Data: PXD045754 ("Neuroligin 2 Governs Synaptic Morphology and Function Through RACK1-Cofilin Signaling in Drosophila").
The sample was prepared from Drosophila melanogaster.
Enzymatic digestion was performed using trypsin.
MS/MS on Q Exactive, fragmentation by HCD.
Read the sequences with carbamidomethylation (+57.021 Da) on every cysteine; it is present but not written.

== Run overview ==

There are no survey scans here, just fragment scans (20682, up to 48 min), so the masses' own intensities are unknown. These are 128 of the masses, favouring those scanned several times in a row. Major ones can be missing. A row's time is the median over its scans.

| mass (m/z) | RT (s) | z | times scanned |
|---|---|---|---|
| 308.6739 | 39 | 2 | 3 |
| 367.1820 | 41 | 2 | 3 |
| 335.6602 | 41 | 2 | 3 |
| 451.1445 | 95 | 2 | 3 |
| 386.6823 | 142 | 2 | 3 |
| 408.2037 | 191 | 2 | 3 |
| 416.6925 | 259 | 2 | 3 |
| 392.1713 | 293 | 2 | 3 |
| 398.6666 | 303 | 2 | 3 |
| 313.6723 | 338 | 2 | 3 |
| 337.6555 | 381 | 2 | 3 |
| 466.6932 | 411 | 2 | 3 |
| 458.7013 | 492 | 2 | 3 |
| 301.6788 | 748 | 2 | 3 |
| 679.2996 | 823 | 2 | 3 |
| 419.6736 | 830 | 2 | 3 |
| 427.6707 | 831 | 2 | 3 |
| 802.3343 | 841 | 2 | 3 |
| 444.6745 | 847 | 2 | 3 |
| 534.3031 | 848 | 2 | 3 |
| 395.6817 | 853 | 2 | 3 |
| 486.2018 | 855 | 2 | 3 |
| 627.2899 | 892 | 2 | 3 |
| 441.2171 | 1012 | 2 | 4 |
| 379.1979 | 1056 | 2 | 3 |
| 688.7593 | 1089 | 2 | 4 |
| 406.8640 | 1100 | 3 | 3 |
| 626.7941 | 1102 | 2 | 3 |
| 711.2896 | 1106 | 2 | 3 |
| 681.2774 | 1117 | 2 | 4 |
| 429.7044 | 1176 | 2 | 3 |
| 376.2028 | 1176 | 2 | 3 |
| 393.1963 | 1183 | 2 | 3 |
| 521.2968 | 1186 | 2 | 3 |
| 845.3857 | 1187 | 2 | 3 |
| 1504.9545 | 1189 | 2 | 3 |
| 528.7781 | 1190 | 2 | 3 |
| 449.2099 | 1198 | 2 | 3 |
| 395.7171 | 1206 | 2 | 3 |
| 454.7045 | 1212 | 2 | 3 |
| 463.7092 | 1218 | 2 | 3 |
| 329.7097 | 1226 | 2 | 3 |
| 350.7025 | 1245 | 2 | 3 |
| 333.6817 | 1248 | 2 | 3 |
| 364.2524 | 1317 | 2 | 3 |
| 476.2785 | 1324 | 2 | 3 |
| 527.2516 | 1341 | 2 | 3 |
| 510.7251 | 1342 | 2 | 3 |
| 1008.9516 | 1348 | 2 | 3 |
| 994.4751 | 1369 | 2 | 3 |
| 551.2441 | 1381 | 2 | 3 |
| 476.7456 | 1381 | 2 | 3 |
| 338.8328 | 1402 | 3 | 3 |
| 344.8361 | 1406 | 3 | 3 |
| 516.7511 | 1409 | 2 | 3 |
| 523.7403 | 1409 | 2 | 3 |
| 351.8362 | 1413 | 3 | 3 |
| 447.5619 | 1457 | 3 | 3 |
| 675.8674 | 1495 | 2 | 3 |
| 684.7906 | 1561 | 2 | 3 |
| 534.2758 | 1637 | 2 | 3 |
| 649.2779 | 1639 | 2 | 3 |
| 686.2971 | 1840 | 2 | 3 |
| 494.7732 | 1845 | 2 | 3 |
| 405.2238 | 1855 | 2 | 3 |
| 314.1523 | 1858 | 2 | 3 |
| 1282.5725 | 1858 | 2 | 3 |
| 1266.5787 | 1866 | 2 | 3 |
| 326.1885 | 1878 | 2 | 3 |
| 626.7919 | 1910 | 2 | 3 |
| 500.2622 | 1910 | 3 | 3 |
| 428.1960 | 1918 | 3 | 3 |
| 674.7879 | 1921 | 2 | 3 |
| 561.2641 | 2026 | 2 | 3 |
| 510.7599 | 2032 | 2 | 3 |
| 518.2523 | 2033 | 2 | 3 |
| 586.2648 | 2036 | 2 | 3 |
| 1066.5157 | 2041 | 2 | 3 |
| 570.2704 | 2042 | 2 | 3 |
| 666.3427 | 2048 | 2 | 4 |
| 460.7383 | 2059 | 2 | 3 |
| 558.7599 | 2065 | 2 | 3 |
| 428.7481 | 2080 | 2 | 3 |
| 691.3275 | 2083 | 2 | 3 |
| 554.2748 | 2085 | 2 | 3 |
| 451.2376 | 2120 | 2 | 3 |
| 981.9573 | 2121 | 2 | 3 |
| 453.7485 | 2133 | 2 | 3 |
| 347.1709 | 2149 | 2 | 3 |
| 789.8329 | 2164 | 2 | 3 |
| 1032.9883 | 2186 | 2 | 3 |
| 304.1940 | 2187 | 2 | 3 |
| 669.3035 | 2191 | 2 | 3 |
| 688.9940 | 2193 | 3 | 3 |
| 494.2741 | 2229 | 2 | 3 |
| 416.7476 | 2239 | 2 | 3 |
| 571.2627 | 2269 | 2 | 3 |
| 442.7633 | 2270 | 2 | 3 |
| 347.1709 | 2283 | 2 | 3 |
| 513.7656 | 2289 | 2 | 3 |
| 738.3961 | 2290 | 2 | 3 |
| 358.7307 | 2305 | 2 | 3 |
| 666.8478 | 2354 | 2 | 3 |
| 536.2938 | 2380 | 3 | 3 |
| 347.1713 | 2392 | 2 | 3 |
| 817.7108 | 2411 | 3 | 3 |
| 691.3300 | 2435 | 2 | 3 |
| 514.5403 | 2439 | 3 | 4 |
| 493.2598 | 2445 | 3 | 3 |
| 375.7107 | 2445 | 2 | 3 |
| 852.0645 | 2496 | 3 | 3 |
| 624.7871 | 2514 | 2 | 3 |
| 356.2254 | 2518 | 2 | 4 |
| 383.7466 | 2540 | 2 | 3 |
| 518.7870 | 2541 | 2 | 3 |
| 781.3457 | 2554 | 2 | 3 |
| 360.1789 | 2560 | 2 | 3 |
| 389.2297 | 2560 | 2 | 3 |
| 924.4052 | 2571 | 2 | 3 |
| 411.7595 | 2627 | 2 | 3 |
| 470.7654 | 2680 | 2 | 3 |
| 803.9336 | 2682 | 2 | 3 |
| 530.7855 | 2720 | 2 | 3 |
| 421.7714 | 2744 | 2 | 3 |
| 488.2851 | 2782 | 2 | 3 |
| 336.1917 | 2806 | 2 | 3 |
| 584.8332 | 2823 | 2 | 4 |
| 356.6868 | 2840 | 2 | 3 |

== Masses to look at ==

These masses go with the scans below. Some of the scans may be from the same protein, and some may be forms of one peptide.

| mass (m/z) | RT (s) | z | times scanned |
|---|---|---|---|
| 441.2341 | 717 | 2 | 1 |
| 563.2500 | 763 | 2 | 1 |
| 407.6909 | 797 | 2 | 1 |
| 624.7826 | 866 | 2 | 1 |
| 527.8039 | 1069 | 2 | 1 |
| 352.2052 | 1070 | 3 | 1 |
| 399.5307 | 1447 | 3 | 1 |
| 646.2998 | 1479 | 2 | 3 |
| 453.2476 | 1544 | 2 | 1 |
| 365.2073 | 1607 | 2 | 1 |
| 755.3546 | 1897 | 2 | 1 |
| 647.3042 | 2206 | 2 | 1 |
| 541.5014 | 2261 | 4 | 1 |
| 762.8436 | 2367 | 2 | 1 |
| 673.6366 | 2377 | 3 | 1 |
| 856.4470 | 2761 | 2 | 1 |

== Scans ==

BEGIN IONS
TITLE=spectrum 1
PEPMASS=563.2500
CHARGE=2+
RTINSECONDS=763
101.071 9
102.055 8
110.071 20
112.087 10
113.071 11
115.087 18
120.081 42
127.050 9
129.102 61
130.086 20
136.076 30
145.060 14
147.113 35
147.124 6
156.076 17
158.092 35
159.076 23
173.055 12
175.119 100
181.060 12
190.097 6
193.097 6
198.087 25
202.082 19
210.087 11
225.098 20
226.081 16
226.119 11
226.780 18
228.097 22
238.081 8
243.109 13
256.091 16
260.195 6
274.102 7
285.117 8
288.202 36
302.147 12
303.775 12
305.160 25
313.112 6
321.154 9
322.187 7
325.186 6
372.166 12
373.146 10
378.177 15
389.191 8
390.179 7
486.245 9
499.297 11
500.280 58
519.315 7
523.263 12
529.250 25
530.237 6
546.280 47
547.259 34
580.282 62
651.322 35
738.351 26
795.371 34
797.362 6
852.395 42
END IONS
Assignments:
y1 +R 175.119
y5 523.263
y6 +G 580.282
y7 +A 651.322
y8 +S 738.351
y9 +G 795.371
y10 +G 852.395
b2 +DG 173.055
b3 +T 274.102
y1-NH3 158.092
y2-NH3 321.154
y3-NH3 378.177
b3-H2O 256.091
b4-H2O 313.112
a2 145.060
internal GGS 202.082
internal GGAG 243.109
R-NH3 immonium 112.087
Y immonium 136.076
Candidate: DGTGGSAGGAGYR
Match confidence: 0.99
Source protein: Connector of kinase to AP-1, isoform E (Cka, D3DML3)

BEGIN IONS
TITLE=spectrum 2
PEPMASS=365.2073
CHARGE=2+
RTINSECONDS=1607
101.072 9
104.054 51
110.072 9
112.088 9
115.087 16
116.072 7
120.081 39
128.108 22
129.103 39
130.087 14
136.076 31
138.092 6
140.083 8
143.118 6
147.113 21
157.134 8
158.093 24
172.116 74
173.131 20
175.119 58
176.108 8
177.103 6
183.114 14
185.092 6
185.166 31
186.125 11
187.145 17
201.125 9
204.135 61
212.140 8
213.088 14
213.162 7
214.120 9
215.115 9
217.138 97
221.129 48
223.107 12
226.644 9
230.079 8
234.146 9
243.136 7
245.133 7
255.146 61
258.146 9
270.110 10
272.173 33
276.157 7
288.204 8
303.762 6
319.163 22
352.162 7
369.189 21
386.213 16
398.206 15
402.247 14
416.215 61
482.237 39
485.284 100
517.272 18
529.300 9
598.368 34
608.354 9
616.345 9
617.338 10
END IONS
Assignments:
y1 +K 147.113
y2 +G 204.135
y3 +D 319.163
y4 +P 416.215
y5 +L 529.300
b2 +VT 201.125
y1-H2O 129.103
y1-NH3 130.087
y2-H2O 186.125
y4-H2O 398.206
b2-H2O 183.114
a2 173.131
Candidate: VTLPDGK
Match confidence: 0.85
Source protein: threonine--tRNA ligase (ThrRS, Q8MRL7)

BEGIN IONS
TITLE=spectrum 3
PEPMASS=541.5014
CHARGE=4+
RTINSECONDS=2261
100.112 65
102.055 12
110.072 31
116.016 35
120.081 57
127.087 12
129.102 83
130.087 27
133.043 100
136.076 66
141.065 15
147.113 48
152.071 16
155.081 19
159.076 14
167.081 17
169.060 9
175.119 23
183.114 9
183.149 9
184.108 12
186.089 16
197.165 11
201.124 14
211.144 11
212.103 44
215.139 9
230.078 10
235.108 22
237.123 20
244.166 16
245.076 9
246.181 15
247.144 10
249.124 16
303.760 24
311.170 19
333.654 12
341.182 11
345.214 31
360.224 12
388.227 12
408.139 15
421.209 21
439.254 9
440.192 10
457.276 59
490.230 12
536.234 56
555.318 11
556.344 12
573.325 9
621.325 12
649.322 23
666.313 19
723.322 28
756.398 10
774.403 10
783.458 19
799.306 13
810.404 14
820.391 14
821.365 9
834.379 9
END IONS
Assignments:
y1 +K 147.113
y2 +V 246.181
y3 +N 360.224
y4 +P 457.276
y5 +V 556.344
b3 +KYE 421.209
b4 +D 536.234
b5 +I 649.322
y1-H2O 129.102
y1-NH3 130.087
a5 621.325
internal VPN 311.170
internal YED 408.139
internal STHN 440.192
E immonium 102.055
H immonium 110.072
C(cam) immonium 133.043
Y immonium 136.076
Candidate: KYEDICPSTHNM(+15.99)DVPNVK
Match confidence: 0.90
Source protein: Eukaryotic translation initiation factor 5A (eEF5, Q9GU68)

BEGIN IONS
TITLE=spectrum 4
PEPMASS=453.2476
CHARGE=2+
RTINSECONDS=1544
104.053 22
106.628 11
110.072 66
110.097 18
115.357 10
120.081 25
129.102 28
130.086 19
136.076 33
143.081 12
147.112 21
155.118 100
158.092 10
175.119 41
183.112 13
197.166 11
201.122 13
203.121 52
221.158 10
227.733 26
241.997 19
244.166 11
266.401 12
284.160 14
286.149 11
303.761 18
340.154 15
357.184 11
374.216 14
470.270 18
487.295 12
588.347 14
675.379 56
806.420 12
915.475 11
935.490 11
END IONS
Assignments:
y1 +R 175.119
y3 +AQ 374.216
y4 +L 487.295
y5 +T 588.347
y6 +S 675.379
y7 +M 806.420
y1-NH3 158.092
y2-NH3 286.149
y3-NH3 357.184
y4-NH3 470.270
a2 203.121
M immonium 104.053
Candidate: VMSTLAQR
Match confidence: 0.99
Source protein: GH07286p (Dmel\CG13850, Q9VD14)

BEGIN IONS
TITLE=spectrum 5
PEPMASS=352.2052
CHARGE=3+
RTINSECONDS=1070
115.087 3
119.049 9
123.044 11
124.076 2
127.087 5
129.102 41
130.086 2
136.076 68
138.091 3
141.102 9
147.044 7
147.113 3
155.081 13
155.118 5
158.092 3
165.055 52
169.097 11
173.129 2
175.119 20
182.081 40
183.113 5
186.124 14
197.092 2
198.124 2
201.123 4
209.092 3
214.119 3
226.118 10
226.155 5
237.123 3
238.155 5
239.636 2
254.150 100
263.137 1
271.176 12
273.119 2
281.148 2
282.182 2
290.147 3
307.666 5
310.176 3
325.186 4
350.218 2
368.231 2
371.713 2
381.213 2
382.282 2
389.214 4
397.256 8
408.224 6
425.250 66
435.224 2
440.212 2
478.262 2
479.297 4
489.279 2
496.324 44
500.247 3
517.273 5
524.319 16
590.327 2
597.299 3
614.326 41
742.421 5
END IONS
Assignments:
y1 +R 175.119
y2 +D 290.147
y3 +V 389.214
y4 +Q 517.273
y5 +P 614.326
y5(2+) 307.666
y6 +K 742.421
y6(2+) 371.713
b2 +VN 214.119
y1-NH3 158.092
y2-NH3 273.119
y4-NH3 500.247
y5-NH3 597.299
b2-NH3 197.092
b6-NH3(2+) 325.186
a2 186.124
Candidate: VNVKPQVDR
Match confidence: 0.99
Source protein: Adenosylhomocysteinase (Ahcy, Q27580)

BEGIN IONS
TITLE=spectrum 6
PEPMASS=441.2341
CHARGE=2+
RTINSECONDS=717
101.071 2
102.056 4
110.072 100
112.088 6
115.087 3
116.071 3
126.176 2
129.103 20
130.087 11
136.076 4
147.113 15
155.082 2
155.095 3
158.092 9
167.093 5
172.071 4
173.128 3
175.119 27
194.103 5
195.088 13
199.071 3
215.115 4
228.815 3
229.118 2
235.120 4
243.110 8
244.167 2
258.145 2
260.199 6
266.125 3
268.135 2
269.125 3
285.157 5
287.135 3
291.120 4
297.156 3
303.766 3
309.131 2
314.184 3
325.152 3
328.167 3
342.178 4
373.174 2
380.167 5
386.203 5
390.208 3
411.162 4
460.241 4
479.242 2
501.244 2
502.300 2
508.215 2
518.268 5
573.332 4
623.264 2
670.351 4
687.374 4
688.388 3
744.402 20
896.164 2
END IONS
Assignments:
y1 +R 175.119
y4 +VVE 502.300
y5 +A 573.332
y6 +N 687.374
y7 +G 744.402
b2 +HG 195.088
b3 +N 309.131
b4 +A 380.167
b5 +V 479.242
y1-NH3 158.092
y2-NH3 287.135
y3-NH3 386.203
y6-NH3 670.351
b3-H2O 291.120
a2 167.093
internal GN 172.071
internal VE 229.118
internal GNA 243.110
internal NAV 285.157
internal GNAV 342.178
E immonium 102.056
H immonium 110.072
R-NH3 immonium 112.088
Candidate: HGNAVVER
Match confidence: 0.99
Source protein: Complex I assembly factor Egm, mitochondrial (Egm, Q5U117)

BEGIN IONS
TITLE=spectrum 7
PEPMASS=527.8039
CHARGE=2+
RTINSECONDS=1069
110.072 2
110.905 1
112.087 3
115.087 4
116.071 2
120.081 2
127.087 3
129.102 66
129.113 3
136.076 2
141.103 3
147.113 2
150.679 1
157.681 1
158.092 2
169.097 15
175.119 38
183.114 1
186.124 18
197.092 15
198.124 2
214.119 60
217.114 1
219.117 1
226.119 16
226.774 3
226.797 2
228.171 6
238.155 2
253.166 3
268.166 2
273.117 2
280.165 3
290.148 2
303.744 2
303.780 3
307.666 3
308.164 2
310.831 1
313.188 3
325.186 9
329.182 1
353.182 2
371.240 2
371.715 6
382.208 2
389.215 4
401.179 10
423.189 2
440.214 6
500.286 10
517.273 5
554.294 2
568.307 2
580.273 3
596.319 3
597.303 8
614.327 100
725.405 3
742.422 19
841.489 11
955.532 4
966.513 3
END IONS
The same neutral mass as scan 5, in a different charge state and at about the same time. Shared peaks include scan 5's y1, y2, y3, y4, y5, y5(2+), y6 and y6(2+).
Assignments:
y1 +R 175.119
y2 +D 290.148
y3 +V 389.215
y4 +Q 517.273
y5 +P 614.327
y5(2+) 307.666
y6 +K 742.422
y6(2+) 371.715
y7 +V 841.489
y8 +N 955.532
b2 +VN 214.119
b3 +V 313.188
y1-NH3 158.092
y2-NH3 273.117
y5-H2O 596.319
y5-NH3 597.303
b2-NH3 197.092
b6-NH3(2+) 325.186
a2 186.124
internal PQ-CO 198.124
internal PQ 226.119
internal VK 228.171
internal PQVD 440.214
R-NH3 immonium 112.087
R immonium 129.113
Candidate: VNVKPQVDR
Match confidence: 0.99
Source protein: Adenosylhomocysteinase (Ahcy, Q27580)

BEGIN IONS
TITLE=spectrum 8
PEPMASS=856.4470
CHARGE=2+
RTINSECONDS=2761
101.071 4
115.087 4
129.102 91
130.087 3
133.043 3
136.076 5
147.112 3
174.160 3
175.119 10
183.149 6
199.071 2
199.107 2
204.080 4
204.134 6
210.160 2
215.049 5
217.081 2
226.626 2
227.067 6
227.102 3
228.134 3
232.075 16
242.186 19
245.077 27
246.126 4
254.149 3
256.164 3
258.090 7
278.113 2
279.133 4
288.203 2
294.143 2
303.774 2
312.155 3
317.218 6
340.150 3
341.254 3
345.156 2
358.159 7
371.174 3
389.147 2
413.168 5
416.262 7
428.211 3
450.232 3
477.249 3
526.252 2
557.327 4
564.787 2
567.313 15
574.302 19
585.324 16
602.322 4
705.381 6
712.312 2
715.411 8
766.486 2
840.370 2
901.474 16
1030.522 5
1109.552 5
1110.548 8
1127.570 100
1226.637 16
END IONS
Assignments:
y1 +R 175.119
y2 +L 288.203
y3 +Q 416.262
y5 +GE 602.322
y6 +L 715.411
y8 +GE 901.474
y9 +E 1030.522
y10 +P 1127.570
y11 +V 1226.637
b2 +ED 245.077
b3 +L 358.159
b5 +KV 585.324
y10-H2O 1109.552
b2-H2O 227.067
b3-H2O 340.150
b5-H2O 567.313
a2 217.081
a5 557.327
internal PE-CO 199.107
internal PE 227.102
internal LK 242.186
internal LKV 341.254
internal PEGE 413.168
internal LGEQ 428.211
internal PEGEL 526.252
Q immonium 101.071
Candidate: EDLKVPEGELGEQLR
Match confidence: 0.99
Source protein: Eukaryotic translation initiation factor 5A (eEF5, Q9GU68)
Likely co-fragmented peptide: ACINYQCIDPCIGK/2 at m/z 856.38, with y1 147.112, y2 204.134, b2 232.075, y3 317.218, b3 345.156, y4 477.249, y5 574.302

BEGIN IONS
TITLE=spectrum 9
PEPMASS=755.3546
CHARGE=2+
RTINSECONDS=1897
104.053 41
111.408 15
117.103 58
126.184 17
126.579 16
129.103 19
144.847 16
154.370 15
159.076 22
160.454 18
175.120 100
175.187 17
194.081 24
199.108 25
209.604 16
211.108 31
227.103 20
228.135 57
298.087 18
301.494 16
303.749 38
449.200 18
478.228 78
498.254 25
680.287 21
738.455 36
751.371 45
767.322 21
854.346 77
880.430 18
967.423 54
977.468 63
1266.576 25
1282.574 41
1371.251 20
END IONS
Assignments:
y1 +R 175.120
y4 +STD 478.228
y6 +SD 680.287
y7 +S 767.322
y8 +S 854.346
y9 +L 967.423
y12 +SDL 1282.574
b2 +VQ 228.135
b2-NH3 211.108
Candidate: VQSDLLSSSDSTDR
Match confidence: 0.99
Source protein: Aminopeptidase (CG5839, Q8SWX4)

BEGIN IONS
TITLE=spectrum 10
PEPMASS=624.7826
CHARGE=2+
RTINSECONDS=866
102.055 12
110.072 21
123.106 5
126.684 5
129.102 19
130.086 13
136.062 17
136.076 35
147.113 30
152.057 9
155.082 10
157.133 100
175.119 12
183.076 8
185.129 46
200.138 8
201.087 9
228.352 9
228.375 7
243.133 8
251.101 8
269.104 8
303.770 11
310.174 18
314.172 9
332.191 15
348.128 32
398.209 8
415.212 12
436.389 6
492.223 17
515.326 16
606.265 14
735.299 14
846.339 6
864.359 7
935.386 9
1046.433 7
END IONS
Assignments:
y1 +K 147.113
y3 +GQ 332.191
y4 +C 492.223
y5 +N 606.265
y6 +E 735.299
y7 +E 864.359
y8 +A 935.386
b2 +AL 185.129
b3 +E 314.172
y1-H2O 129.102
y1-NH3 130.086
y7-H2O 846.339
y9-H2O 1046.433
a2 157.133
internal EA-H2O 183.076
internal EA 201.087
internal LE 243.133
E immonium 102.055
Candidate: ALEAEENCGQK
Match confidence: 0.99
Source protein: Oxygen-dependent coproporphyrinogen-III oxidase (Coprox, Q9V3D2)

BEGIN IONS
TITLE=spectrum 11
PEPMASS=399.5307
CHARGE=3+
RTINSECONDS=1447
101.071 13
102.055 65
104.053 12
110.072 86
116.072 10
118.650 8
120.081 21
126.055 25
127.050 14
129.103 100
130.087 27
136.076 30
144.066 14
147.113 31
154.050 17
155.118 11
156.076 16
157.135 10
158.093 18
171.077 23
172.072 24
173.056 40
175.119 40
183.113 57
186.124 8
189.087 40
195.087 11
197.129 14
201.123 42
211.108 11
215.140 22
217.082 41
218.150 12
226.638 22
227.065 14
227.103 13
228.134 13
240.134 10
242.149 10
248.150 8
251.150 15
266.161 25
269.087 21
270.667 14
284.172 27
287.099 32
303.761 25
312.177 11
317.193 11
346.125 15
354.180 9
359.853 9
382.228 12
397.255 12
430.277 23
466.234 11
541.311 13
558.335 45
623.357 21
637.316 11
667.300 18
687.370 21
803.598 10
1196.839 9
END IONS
Assignments:
y1 +K 147.113
y2 +H 284.172
y3 +L 397.255
y5 +PE 623.357
y5(2+) 312.177
b2 +SE 217.082
b3 +E 346.125
y1-H2O 129.103
y1-NH3 130.087
y2-H2O 266.161
a2 189.087
E immonium 102.055
H immonium 110.072
Candidate: SEEVEPELHK
Match confidence: 0.99
Source protein: Ribosome assembly factor mrt4 (RpLP0-like, Q7K1Q7)

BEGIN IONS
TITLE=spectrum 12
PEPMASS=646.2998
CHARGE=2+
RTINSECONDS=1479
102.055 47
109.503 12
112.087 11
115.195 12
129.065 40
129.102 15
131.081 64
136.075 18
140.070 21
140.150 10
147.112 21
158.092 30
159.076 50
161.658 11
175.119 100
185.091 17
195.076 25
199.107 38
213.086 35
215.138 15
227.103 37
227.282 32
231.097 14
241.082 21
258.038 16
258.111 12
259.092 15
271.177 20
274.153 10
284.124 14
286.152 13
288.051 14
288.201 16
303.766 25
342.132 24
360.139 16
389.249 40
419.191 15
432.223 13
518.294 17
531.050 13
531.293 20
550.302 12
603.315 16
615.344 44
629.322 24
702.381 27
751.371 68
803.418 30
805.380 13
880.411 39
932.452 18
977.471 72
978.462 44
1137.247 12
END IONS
Assignments:
y1 +R 175.119
y2 +L 288.201
y3 +T 389.249
y4 +E 518.294
y5 +P 615.344
y6 +S 702.381
y7 +T 803.418
y8 +E 932.452
b2 +ET 231.097
b3 +E 360.139
y1-NH3 158.092
y2-NH3 271.177
b2-H2O 213.086
b3-H2O 342.132
a1 102.055
R-NH3 immonium 112.087
Candidate: ETEETSPETLR
Match confidence: 0.90
Source protein: Complex I assembly factor Egm, mitochondrial (Egm, Q5U117)

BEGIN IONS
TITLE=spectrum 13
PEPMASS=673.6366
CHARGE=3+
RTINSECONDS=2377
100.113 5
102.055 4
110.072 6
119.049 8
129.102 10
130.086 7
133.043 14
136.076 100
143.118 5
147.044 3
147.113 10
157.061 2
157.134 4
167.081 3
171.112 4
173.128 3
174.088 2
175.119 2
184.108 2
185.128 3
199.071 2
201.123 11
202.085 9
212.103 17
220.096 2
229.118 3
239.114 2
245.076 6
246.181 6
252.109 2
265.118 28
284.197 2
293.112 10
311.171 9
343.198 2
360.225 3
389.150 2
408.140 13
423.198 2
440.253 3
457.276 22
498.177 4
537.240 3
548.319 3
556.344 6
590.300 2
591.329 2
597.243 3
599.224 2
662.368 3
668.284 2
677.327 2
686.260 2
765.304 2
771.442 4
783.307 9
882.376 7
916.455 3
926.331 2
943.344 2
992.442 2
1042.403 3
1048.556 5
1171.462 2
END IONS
Against scan 3, this peptide measures about 144.09 Da lighter. The peaks in common include that scan's y1, y2, y3, y4 and y5.
Assignments:
y1 +K 147.113
y2 +V 246.181
y3 +N 360.225
y4 +P 457.276
y5 +V 556.344
y8 +NMD 916.455
b2 +YE 293.112
b3 +D 408.140
y1-H2O 129.102
y1-NH3 130.086
y3-NH3 343.198
y4-NH3 440.253
a2 265.118
internal PN-CO 184.108
internal DI-CO 201.123
internal PN 212.103
internal DI 229.118
internal TH 239.114
internal ED 245.076
internal HN 252.109
internal VPN 311.171
internal DIC 389.150
internal PSTH 423.198
internal HNMD 498.177
internal PSTHN 537.240
internal PSTHNM 668.284
E immonium 102.055
H immonium 110.072
C(cam) immonium 133.043
Y immonium 136.076
Candidate: YEDICPSTHNMDVPNVK
Match confidence: 0.99
Source protein: Eukaryotic translation initiation factor 5A (eEF5, Q9GU68)

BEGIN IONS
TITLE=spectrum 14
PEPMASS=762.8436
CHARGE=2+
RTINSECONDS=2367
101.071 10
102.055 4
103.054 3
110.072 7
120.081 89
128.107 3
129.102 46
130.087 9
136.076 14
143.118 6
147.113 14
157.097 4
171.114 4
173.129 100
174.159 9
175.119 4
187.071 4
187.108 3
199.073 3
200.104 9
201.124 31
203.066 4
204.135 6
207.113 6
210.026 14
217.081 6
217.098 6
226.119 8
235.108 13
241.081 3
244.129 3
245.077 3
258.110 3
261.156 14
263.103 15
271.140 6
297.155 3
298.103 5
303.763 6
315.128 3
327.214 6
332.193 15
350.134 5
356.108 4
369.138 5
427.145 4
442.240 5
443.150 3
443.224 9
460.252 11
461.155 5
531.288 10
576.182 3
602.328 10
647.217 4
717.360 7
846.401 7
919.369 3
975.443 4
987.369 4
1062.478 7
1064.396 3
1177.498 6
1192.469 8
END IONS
Assignments:
y1 +K 147.113
y2 +N 261.156
y3 +A 332.193
y4 +Q 460.252
y5 +A 531.288
y6 +A 602.328
y7 +D 717.360
y8 +E 846.401
y9 +E 975.443
y10 +S 1062.478
y11 +D 1177.498
b2 +SL 201.124
y1-H2O 129.102
y1-NH3 130.087
y2-NH3 244.129
y4-H2O 442.240
y4-NH3 443.224
a2 173.129
internal DA 187.071
internal SE-H2O 199.073
internal AQ 200.104
internal DS 203.066
internal SE 217.081
internal FD-CO 235.108
internal ED 245.077
internal DAA 258.110
internal FD 263.103
internal AAQ 271.140
internal FDS 350.134
internal DSEE 461.155
Q immonium 101.071
E immonium 102.055
F immonium 120.081
Candidate: SLFDSEEDAAQANK
Match confidence: 0.99
Source protein: MIP20553p (D5A7S0)

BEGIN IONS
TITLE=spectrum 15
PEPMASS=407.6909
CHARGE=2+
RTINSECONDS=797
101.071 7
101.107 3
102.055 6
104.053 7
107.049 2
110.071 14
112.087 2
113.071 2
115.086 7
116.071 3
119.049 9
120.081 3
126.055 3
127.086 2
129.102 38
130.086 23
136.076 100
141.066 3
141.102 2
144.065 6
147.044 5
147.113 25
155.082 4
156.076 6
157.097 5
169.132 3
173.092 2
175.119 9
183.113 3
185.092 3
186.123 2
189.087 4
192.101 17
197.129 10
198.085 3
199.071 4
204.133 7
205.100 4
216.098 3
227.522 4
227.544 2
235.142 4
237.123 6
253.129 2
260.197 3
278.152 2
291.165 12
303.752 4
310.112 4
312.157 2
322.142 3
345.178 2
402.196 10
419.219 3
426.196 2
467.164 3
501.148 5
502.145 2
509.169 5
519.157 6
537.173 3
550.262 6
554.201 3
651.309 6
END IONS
Assignments:
y1 +K 147.113
y2 +G 204.133
y3 +S 291.165
y4 +Q 419.219
y5 +M 550.262
y6 +T 651.309
y1-H2O 129.102
y1-NH3 130.086
y2-H2O 186.123
y4-NH3 402.196
a2 237.123
internal QS-H2O 198.085
internal QS 216.098
Q immonium 101.071
K immonium 101.107
M immonium 104.053
Y immonium 136.076
Candidate: YTMQSGK
Match confidence: 0.99
Source protein: Adenosylhomocysteinase (Ahcy, Q27580)

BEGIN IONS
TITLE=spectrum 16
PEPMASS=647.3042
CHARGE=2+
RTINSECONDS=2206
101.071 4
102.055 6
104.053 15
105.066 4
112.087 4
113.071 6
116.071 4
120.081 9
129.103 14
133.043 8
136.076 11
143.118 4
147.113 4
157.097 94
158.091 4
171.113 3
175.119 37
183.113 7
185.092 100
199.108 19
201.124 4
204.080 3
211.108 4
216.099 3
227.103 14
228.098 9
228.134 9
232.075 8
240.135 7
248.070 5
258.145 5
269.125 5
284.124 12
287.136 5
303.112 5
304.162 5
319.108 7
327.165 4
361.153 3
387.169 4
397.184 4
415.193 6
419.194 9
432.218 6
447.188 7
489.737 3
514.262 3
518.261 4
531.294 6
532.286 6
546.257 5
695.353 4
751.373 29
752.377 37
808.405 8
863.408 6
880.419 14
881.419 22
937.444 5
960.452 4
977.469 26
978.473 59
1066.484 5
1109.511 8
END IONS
Assignments:
y1 +R 175.119
y2 +E 304.162
y7 937.444
y8 +E 1066.484
b2 +LN 228.134
y1-NH3 158.091
y2-NH3 287.136
y4-H2O 514.262
b2-NH3 211.108
E immonium 102.055
R-NH3 immonium 112.087
F immonium 120.081
Candidate: LNEEFQ(+0.98)EVER
Match confidence: 0.25
Source protein: Protein lava lamp (lva, Q8MSS1), if the peptide is right

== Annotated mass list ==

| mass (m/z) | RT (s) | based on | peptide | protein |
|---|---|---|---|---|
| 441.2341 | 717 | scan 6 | HGNAVVER | Egm |
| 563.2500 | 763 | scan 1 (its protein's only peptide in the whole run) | DGTGGSAGGAGYR | Cka (rests on one peptide) |
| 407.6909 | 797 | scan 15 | YTMQSGK | Ahcy |
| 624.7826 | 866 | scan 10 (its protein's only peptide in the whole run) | ALEAEENCGQK | Coprox (rests on one peptide) |
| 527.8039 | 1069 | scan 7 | VNVKPQVDR | Ahcy |
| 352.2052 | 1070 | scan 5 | VNVKPQVDR | Ahcy |
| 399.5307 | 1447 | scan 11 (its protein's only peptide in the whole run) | SEEVEPELHK | RpLP0-like (rests on one peptide) |
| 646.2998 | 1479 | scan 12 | ETEETSPETLR | Egm |
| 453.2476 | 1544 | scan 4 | VMSTLAQR | GH07286p (Q9VD14) |
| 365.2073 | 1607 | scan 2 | VTLPDGK | ThrRS |
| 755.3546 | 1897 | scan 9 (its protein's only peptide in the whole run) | VQSDLLSSSDSTDR | Aminopeptidase (Q8SWX4) (rests on one peptide) |
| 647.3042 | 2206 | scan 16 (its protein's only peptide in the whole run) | LNEEFQ(+0.98)EVER (only a guess) | lva, if the peptide is right (rests on one peptide) |
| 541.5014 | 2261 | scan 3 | KYEDICPSTHNM(+15.99)DVPNVK | eEF5 |
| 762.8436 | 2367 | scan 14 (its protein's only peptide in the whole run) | SLFDSEEDAAQANK | MIP20553p (D5A7S0) (rests on one peptide) |
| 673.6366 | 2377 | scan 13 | YEDICPSTHNMDVPNVK | eEF5 |
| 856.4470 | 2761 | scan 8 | EDLKVPEGELGEQLR | eEF5 |

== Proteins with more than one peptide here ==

- Scans 3, 8 and 13: 3 peptides of Eukaryotic translation initiation factor 5A (eEF5, Q9GU68). These scans cover residues 69-86 and 112-126 of its 159 residues.
- Scans 5, 7 and 15: 2 peptides of Adenosylhomocysteinase (Ahcy, Q27580). These scans cover residues 319-334 of its 432 residues.
- Scans 6 and 12: 2 peptides of Complex I assembly factor Egm, mitochondrial (Egm, Q5U117). These scans cover residues 113-123 and 537-544 of its 639 residues.